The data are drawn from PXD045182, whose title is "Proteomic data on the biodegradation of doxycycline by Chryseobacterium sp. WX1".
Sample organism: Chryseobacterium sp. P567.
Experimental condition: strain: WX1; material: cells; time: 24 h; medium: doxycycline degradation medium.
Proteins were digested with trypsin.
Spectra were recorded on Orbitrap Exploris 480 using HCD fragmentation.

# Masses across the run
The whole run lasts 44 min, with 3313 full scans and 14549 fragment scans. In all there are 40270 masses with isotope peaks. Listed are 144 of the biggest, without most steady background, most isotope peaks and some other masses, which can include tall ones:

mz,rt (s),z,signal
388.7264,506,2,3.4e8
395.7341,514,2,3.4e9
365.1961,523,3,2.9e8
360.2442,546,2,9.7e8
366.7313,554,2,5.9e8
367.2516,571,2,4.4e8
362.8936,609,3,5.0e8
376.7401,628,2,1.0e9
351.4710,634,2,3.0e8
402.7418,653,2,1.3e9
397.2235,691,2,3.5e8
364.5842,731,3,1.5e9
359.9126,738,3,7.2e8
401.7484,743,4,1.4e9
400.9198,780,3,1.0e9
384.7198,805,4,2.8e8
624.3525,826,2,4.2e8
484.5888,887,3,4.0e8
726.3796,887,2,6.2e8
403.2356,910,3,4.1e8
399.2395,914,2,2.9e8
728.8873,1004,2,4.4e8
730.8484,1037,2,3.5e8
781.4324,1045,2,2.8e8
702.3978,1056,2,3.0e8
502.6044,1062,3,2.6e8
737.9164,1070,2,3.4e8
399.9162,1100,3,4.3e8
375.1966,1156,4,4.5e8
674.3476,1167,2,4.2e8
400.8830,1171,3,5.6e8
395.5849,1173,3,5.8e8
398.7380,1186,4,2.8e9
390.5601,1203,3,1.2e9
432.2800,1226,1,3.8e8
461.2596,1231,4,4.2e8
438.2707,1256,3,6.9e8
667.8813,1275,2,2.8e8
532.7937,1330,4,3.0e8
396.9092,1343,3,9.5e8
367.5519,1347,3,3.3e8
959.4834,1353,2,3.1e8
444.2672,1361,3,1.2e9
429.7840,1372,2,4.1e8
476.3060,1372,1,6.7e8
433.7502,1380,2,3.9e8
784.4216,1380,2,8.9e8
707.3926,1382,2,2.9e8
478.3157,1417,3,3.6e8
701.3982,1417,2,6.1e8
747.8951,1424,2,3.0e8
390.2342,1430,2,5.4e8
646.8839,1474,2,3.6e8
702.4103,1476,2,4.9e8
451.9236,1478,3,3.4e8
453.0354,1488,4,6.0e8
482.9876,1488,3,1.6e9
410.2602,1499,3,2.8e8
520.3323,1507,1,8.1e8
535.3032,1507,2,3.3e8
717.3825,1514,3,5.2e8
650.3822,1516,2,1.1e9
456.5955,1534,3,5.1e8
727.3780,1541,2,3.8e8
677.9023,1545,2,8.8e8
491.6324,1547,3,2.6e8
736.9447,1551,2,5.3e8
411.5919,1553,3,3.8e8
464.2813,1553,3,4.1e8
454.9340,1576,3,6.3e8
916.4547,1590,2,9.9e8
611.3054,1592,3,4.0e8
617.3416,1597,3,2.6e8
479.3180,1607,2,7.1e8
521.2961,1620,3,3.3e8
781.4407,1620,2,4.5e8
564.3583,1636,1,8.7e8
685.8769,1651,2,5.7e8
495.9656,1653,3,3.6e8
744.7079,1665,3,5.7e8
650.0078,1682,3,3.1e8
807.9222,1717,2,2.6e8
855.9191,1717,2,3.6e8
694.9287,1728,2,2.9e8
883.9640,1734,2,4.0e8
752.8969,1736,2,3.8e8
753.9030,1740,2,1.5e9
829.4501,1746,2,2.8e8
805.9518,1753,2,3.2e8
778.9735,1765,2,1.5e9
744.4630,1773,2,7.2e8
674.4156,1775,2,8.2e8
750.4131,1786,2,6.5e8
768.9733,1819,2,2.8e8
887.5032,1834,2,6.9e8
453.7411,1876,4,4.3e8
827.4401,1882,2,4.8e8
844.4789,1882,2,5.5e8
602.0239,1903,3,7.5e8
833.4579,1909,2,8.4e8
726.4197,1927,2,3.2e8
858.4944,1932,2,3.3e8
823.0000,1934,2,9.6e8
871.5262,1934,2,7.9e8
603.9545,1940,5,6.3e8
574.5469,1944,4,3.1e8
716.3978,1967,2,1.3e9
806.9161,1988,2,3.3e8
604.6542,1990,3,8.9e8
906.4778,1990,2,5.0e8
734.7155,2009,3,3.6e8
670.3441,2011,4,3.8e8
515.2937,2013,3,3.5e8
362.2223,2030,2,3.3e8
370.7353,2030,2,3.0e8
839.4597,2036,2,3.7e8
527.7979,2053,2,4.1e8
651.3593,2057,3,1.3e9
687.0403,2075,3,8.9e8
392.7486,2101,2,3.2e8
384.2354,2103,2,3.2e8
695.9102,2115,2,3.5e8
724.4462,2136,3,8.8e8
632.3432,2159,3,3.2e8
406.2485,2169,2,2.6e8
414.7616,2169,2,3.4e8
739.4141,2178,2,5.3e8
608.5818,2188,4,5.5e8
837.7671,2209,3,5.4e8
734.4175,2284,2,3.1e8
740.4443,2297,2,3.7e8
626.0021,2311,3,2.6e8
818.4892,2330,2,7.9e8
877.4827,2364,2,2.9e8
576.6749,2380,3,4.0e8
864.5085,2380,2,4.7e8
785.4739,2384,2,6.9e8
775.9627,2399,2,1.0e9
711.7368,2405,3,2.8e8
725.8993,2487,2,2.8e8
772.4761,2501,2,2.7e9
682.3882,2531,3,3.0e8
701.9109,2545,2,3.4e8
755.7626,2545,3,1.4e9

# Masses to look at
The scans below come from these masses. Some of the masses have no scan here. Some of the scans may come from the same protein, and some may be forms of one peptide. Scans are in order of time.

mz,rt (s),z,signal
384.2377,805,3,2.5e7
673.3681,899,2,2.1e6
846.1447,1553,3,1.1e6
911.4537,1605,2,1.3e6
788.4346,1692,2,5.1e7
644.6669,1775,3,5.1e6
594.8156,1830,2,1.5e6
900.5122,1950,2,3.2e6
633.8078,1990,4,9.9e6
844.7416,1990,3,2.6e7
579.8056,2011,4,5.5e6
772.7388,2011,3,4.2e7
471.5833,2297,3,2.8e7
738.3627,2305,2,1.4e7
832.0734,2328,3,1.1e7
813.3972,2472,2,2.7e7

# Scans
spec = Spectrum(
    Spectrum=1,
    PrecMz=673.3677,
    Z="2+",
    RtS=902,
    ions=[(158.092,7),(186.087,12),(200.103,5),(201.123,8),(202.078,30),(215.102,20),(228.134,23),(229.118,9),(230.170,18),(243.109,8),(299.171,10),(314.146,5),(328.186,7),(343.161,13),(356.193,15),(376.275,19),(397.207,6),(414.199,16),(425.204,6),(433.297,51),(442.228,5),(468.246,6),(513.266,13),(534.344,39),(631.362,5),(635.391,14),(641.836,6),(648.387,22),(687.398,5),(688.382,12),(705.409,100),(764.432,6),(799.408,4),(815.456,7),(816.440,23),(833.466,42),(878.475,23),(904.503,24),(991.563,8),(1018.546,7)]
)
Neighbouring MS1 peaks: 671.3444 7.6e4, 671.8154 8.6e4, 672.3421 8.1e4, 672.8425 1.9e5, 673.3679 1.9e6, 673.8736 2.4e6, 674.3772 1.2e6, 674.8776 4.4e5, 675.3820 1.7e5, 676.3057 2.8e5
Peaks accounted for:
158.092: internal NA-CO
186.087: internal NA
200.103: internal AQ
201.123: internal DL-CO
215.102: b2
228.134: internal LN
229.118: internal DL
230.170: cleaved tag
299.171: internal LNA
314.146: internal NAQ
328.186: b3
343.161: internal DLN
376.275: y1
414.199: internal DLNA
425.204: b4-NH3
433.297: y2
442.228: b4
513.266: b5
534.344: y3
631.362: y4-NH3
648.387: y4
687.398: y5-H2O
688.382: y5-NH3
705.409: y5
815.456: y6-H2O
816.440: y6-NH3
833.466: y6
904.503: y7
1018.546: y8
Match: VDLNAQGNTGK(tmt) [confident, 99%]
Source protein: DUF3857 domain-containing protein (EU348_06140, A0A411DK98, Chryseobacterium indologenes)

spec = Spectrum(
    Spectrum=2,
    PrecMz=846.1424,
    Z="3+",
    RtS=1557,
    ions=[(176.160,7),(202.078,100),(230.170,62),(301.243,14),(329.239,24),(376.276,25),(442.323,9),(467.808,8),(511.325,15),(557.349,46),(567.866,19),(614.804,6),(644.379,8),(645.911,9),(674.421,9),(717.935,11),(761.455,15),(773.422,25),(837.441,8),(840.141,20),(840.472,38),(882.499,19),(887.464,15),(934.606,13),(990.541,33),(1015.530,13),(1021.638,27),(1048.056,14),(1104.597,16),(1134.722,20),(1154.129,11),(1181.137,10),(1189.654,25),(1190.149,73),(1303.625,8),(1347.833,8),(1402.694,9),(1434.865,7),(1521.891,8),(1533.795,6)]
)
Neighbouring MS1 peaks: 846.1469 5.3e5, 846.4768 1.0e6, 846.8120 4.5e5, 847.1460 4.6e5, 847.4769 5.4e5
Peaks accounted for:
230.170: cleaved tag
301.243: a1
329.239: b1
376.276: y1
442.323: b2
467.808: y4 2+
511.325: y5 2+
557.349: b3
567.866: y6 2+
644.379: b4
645.911: y8 2+
674.421: y9 2+
717.935: y10 2+
761.455: y11 2+
773.422: b5
840.141: p-H2O 3+
840.472: p-NH3 3+
882.499: y13 2+
887.464: b6
934.606: y4
990.541: y15 2+
1015.530: b7
1021.638: y5
1048.056: y16 2+
1104.597: y17 2+
1134.722: y6
1303.625: b11
1347.833: y9
1402.694: b12
1434.865: y10
1521.891: y11
Match: (tmt)-VLDSENQSSGGVLSSNK(tmt)K(tmt) [confident, 99%]
Source protein: DUF3857 domain-containing protein (EU348_06140, A0A411DK98, Chryseobacterium indologenes)

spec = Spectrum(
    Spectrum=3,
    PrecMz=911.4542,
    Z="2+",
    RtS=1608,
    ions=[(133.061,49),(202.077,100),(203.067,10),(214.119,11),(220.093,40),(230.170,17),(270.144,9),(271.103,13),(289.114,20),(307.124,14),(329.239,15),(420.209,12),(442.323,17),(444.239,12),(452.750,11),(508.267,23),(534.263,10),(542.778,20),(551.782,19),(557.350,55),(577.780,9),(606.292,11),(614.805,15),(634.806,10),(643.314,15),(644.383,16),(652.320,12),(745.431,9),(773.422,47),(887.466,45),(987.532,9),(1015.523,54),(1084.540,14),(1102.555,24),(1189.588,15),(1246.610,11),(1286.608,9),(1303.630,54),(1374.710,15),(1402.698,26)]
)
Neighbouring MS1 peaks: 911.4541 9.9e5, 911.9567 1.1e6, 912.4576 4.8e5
Against scan 2, this peptide measures about 714.51 Da lighter. Shared peaks include scan 2's b2, b3, b4, b5, b6, b7, b11 and b12. Shifted by that mass: that scan's y4 to 220.093 (y2 here), y5 to 307.124 (y3 here), y6 to 420.209 (y4 here).
Peaks accounted for:
133.061: y1
203.067: y2-NH3
214.119: internal GGV
220.093: y2
230.170: cleaved tag
289.114: y3-H2O
307.124: y3
329.239: b1
420.209: y4
442.323: b2
557.350: b3
644.383: b4
745.431: a5
773.422: b5
887.466: b6
987.532: a7
1015.523: b7
1084.540: b8-H2O
1102.555: b8
1189.588: b9
1246.610: b10
1286.608: b11-NH3
1303.630: b11
1374.710: a12
1402.698: b12
Match: (tmt)-VLDSENQSSGGVLSSN [confident, 99%]
Source protein: DUF3857 domain-containing protein (EU348_06140, A0A411DK98, Chryseobacterium indologenes)

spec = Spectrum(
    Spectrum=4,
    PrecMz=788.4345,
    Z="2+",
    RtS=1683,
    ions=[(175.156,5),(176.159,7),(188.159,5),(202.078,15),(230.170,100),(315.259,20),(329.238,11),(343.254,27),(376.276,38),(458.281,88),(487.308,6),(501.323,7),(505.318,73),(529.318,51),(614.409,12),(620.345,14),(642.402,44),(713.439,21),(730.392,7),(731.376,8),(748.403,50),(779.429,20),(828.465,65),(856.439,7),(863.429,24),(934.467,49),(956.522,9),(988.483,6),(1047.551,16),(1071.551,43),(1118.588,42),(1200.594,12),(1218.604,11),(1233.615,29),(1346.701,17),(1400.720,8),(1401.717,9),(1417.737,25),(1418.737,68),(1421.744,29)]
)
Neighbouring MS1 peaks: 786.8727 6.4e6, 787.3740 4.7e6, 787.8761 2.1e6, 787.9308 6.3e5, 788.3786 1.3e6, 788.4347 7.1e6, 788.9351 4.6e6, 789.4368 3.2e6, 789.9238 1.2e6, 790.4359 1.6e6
Peaks accounted for:
230.170: cleaved tag
315.259: a1
343.254: b1
376.276: y1
458.281: b2
487.308: y2-H2O
501.323: a3
505.318: y2
529.318: b3
614.409: a4
620.345: y3
642.402: b4
713.439: b5
730.392: y4-H2O
731.376: y4-NH3
748.403: y4
779.429: p-H2O 2+
828.465: b6
863.429: y5
934.467: y6
956.522: b7
1047.551: y7
1071.551: b8
1118.588: y8
1200.594: b9
1233.615: y9
Match: (tmt)-LDAIADQDEK(tmt) [confident, 99%]
Source protein: DUF3857 domain-containing protein (EU348_06140, A0A411DK98, Chryseobacterium indologenes)

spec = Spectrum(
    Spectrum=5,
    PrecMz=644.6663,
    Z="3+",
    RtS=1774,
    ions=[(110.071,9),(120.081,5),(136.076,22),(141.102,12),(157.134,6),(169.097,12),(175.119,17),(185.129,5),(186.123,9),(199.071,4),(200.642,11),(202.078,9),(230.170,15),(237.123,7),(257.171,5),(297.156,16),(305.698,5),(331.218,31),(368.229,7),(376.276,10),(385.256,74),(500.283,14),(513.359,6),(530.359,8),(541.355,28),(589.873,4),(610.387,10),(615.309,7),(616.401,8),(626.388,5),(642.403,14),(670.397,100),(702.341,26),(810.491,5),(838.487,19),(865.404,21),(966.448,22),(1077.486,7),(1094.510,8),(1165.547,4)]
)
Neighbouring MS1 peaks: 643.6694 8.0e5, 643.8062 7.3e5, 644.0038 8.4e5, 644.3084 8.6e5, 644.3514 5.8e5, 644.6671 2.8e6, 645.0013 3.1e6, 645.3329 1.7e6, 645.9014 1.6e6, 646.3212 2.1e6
Peaks accounted for:
136.076: imm Y
141.102: internal PA-CO
169.097: internal PA
175.119: y1
230.170: cleaved tag
297.156: internal PAQ
331.218: b1
368.229: y3-NH3
385.256: y3
500.283: y4
513.359: a3
541.355: b3
615.309: y5
642.403: a4
670.397: b4
702.341: y6
810.491: a6
838.487: b6
865.404: y7
966.448: y8
1077.486: y9-NH3
1094.510: y9
1165.547: y10
Match: (tmt)-TPLEPAQTYSDDPLR [confident, 99%]
Source protein: HD domain-containing protein (EU348_04480, A0A411DJA6, Chryseobacterium indologenes)

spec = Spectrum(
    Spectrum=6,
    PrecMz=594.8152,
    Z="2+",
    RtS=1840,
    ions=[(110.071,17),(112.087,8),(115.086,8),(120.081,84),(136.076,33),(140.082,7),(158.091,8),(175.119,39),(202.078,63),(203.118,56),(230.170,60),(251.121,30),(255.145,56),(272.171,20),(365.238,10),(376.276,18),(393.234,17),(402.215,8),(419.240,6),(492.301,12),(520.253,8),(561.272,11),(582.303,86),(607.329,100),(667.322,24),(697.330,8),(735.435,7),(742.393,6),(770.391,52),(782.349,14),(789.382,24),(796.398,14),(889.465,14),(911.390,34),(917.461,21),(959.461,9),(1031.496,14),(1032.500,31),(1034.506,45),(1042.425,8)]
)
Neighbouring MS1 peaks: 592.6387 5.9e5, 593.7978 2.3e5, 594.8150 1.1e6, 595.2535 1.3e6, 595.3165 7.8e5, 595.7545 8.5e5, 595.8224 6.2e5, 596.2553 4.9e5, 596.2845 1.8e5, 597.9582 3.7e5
Peaks accounted for:
112.087: imm R-NH3
120.081: imm F
136.076: imm Y
158.091: y1-NH3
175.119: y1
230.170: cleaved tag
255.145: y2-NH3
272.171: y2
365.238: a1
393.234: b1
402.215: y3-NH3
419.240: y3
492.301: b2
582.303: y4
607.329: b3
697.330: y5
742.393: a4
770.391: b4
796.398: y6
889.465: a5
917.461: b5
Match: (tmt)-YVDYFPR [confident, 99%]
Source protein: oligopeptidase A (EU348_05325, A0A411DJW3, Chryseobacterium indologenes)

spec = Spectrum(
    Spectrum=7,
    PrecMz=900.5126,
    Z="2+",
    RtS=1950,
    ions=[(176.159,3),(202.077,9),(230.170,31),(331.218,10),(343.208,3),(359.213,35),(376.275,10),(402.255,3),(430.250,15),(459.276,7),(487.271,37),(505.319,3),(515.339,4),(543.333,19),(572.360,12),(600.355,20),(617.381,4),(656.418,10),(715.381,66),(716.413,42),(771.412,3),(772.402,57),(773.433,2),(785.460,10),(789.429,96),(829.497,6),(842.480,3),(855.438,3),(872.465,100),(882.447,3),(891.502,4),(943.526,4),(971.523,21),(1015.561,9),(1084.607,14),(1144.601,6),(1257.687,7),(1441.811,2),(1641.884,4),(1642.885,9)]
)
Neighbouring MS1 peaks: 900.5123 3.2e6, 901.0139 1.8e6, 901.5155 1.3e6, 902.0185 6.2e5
Peaks accounted for:
230.170: cleaved tag
331.218: a1
359.213: b1
376.275: y1
402.255: a2
430.250: b2
505.319: y2
515.339: a3
543.333: b3
656.418: b4
716.413: y4
785.460: b5
829.497: y5
842.480: b6
891.502: p-H2O 2+
943.526: a7
971.523: b7
1015.561: y7
1084.607: b8
1144.601: y8
1257.687: y9
1441.811: y11
Match: (tmt)-EAILEGEIPNEK(tmt) [confident, 99%]
Source protein: HD domain-containing protein (EU348_04480, A0A411DJA6, Chryseobacterium indologenes)

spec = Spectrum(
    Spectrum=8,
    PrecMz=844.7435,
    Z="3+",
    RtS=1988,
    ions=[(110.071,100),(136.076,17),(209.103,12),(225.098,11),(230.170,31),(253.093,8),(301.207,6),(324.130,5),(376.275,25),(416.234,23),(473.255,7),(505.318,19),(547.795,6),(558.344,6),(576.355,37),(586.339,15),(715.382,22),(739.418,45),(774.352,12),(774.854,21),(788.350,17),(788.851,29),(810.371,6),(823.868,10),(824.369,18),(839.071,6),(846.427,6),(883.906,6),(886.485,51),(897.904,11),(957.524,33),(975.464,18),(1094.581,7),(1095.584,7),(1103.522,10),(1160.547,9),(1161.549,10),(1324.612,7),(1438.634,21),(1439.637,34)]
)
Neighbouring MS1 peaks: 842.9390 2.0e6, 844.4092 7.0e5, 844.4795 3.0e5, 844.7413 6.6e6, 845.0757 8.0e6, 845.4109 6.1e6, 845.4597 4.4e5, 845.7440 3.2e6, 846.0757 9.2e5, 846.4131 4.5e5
Peaks accounted for:
110.071: imm H
136.076: imm Y
209.103: internal HA
225.098: internal DH-CO
230.170: cleaved tag
253.093: internal DH
301.207: b1
324.130: internal DHA
376.275: y1
416.234: b2
473.255: b3
505.318: y2
547.795: y7 2+
558.344: y3-H2O
576.355: y3
586.339: b4
715.382: b5
739.418: y4
788.350: b12 2+
788.851: b12 2+ isotope
823.868: b13 2+
824.369: b13 2+ isotope
839.071: p-NH3 3+
886.485: y5
957.524: y6
975.464: b7
1094.581: y7
1095.584: y7 isotope
1103.522: b8
1160.547: b9
1161.549: b9 isotope
1438.634: b11
1439.637: b11 isotope
Match: (tmt)-ADGIEEMQGYDHAFYAEK(tmt) [confident, 98%]
Source protein: oligopeptidase A (EU348_05325, A0A411DJW3, Chryseobacterium indologenes)

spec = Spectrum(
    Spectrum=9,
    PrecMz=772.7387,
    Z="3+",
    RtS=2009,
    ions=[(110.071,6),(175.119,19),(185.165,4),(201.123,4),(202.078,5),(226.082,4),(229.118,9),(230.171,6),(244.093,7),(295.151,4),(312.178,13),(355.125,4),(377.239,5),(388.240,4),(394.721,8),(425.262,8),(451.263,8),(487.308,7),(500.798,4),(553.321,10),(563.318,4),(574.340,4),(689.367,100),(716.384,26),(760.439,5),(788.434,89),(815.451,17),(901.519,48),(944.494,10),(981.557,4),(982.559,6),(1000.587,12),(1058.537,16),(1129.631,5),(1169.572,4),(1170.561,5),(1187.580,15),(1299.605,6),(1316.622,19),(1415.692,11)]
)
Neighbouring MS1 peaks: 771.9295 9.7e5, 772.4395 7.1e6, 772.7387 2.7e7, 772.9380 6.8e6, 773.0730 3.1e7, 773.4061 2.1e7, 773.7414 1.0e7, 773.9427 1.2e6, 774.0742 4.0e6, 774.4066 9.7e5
Peaks accounted for:
110.071: imm H
175.119: y1
201.123: internal VE-CO
226.082: internal EN-H2O
229.118: internal VE
230.171: cleaved tag
244.093: internal EN
295.151: y2-NH3
312.178: y2
388.240: b2
425.262: y3
487.308: b3
553.321: y4
574.340: b4
689.367: b5
716.384: y5
760.439: a6
788.434: b6
815.451: y6
901.519: b7
944.494: y7
1000.587: b8
1058.537: y8
1129.631: b9
1169.572: y9-H2O
1170.561: y9-NH3
1187.580: y9
1299.605: y10-NH3
1316.622: y10
1415.692: y11
Match: (tmt)-ASVSDVIVEENEVYQIHR [confident, 99%]
Source protein: DUF3857 domain-containing protein (EU348_06140, A0A411DK98, Chryseobacterium indologenes)

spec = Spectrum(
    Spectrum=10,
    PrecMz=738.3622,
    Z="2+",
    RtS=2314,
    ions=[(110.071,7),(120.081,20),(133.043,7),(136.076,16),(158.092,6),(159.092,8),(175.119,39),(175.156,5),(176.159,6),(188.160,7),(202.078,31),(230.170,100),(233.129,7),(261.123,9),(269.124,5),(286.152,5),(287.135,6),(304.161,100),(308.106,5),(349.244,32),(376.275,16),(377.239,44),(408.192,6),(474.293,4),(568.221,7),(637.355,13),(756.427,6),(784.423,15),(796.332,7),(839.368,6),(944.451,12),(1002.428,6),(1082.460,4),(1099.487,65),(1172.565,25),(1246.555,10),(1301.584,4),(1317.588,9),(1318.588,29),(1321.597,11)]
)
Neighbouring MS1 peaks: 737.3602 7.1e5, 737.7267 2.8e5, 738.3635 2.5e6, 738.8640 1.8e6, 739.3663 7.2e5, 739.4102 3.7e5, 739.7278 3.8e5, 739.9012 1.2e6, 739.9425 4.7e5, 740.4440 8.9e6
Peaks accounted for:
120.081: imm F
133.043: imm C(cam)
136.076: imm Y
158.092: y1-NH3
175.119: y1
230.170: cleaved tag
233.129: internal PY-CO
261.123: internal PY
286.152: y2-H2O
287.135: y2-NH3
304.161: y2
308.106: internal FC(cam)
349.244: a1
377.239: b1
408.192: internal PYF
474.293: b2
568.221: internal PYFC(cam)
637.355: b3
756.427: a4
784.423: b4
796.332: internal PYFC(cam)ID
839.368: y6
944.451: b5
1002.428: y7
1082.460: y8-NH3
1099.487: y8
1172.565: b7
Match: (tmt)-FPYFC(cam)IDER [confident, 99%]
Source protein: DUF3857 domain-containing protein (EU348_06140, A0A411DK98, Chryseobacterium indologenes)

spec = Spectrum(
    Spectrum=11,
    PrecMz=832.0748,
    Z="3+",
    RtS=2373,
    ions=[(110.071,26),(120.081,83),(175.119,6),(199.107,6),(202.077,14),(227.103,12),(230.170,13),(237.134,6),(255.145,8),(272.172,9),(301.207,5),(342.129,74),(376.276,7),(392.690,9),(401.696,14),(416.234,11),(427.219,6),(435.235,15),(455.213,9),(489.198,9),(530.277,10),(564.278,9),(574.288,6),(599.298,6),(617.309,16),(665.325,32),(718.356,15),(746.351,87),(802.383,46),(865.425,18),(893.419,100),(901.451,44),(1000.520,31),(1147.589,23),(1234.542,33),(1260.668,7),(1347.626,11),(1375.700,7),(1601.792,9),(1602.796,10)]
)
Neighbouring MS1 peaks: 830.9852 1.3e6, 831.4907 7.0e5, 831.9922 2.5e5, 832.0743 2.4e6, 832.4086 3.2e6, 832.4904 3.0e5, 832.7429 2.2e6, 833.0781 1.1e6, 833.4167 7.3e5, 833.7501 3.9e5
Peaks accounted for:
110.071: imm H
120.081: imm F
175.119: y1
199.107: internal PE-CO
227.103: internal PE
230.170: cleaved tag
237.134: internal VH
255.145: y2-NH3
272.172: y2
301.207: b1
342.129: internal PED
392.690: y6-H2O 2+
401.696: y6 2+
416.234: b2
435.235: y3
455.213: internal PEDL
489.198: internal FPED
530.277: b3
564.278: y4
599.298: b4-H2O
617.309: b4
665.325: y5
718.356: a5
746.351: b5
802.383: y6
865.425: a6
893.419: b6
901.451: y7
1000.520: y8
1147.589: y9
1234.542: b9
1260.668: y10
1347.626: b10
1375.700: y11
1601.792: y13
1602.796: y13 isotope
Match: (tmt)-ADNSEFPEDLFVVHTEYPR [confident, 99%]
Source protein: Uncharacterized protein (AOB46_01325, A0A0N0IXZ2, Chryseobacterium indologenes)

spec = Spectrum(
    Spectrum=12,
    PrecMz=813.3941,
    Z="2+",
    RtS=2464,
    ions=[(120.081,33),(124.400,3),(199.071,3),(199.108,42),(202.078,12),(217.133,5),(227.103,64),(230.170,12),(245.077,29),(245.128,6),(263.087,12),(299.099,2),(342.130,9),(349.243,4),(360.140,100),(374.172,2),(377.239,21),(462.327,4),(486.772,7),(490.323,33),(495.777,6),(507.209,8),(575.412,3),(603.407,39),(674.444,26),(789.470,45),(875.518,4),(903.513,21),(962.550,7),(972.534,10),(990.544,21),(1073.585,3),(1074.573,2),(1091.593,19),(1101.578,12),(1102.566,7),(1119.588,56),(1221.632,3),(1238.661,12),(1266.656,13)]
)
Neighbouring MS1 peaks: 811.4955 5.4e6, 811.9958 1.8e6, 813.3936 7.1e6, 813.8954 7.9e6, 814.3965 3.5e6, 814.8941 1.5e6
Peaks accounted for:
120.081: imm F
199.108: internal PE-CO
217.133: internal FP-CO
227.103: internal PE
230.170: cleaved tag
245.077: y2-H2O
245.128: internal FP
263.087: y2
342.130: y3-H2O
349.243: a1
360.140: y3
374.172: internal EFP
377.239: b1
462.327: a2
490.323: b2
507.209: y4
575.412: a3
603.407: b3
674.444: b4
789.470: b5
875.518: a6
903.513: b6
962.550: a7
972.534: b7-H2O
990.544: b7
1091.593: a8
1101.578: b8-H2O
1102.566: b8-NH3
1119.588: b8
1238.661: a9
1266.656: b9
Match: (tmt)-FLLADNSEFPED [probable, 90%]
Source protein: Uncharacterized protein (AOB46_01325, A0A0N0IXZ2, Chryseobacterium indologenes)

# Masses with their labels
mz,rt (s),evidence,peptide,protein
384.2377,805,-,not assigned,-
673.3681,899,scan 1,VDLNAQGNTGK(tmt),DUF3857 domain-containing protein (A0A411DK98)
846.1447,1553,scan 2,(tmt)-VLDSENQSSGGVLSSNK(tmt)K(tmt),DUF3857 domain-containing protein (A0A411DK98)
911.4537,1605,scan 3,(tmt)-VLDSENQSSGGVLSSN,DUF3857 domain-containing protein (A0A411DK98)
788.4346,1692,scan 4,(tmt)-LDAIADQDEK(tmt),DUF3857 domain-containing protein (A0A411DK98)
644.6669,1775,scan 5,(tmt)-TPLEPAQTYSDDPLR,HD domain-containing protein (A0A411DJA6)
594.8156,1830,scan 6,(tmt)-YVDYFPR,oligopeptidase A (A0A411DJW3)
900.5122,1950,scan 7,(tmt)-EAILEGEIPNEK(tmt),HD domain-containing protein (A0A411DJA6)
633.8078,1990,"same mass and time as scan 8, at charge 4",(tmt)-ADGIEEMQGYDHAFYAEK(tmt),oligopeptidase A (A0A411DJW3)
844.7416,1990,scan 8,(tmt)-ADGIEEMQGYDHAFYAEK(tmt),oligopeptidase A (A0A411DJW3)
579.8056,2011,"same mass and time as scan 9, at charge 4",(tmt)-ASVSDVIVEENEVYQIHR,DUF3857 domain-containing protein (A0A411DK98)
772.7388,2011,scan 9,(tmt)-ASVSDVIVEENEVYQIHR,DUF3857 domain-containing protein (A0A411DK98)
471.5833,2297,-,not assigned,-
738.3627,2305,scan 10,(tmt)-FPYFC(cam)IDER,DUF3857 domain-containing protein (A0A411DK98)
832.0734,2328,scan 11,(tmt)-ADNSEFPEDLFVVHTEYPR,Uncharacterized protein (A0A0N0IXZ2)
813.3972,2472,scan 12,(tmt)-FLLADNSEFPED,Uncharacterized protein (A0A0N0IXZ2)

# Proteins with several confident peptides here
- Scans 1, 2, 3, 4, 9 and 10: 6 peptides of DUF3857 domain-containing protein (EU348_06140, A0A411DK98, Chryseobacterium indologenes). These scans cover residues 81-98, 118-135, 286-295 and 431-450 of its 673 residues.
- Scans 5 and 7: 2 peptides of HD domain-containing protein (EU348_04480, A0A411DJA6, Chryseobacterium indologenes). These scans cover residues 158-172 and 443-454 of its 472 residues.
- Scans 6 and 8: 2 peptides of oligopeptidase A (EU348_05325, A0A411DJW3, Chryseobacterium indologenes). These scans cover residues 321-338 and 405-411 of its 672 residues.
- Scans 11 and 12: 2 peptides of Uncharacterized protein (AOB46_01325, A0A0N0IXZ2, Chryseobacterium indologenes). These scans cover residues 6-27 of its 79 residues.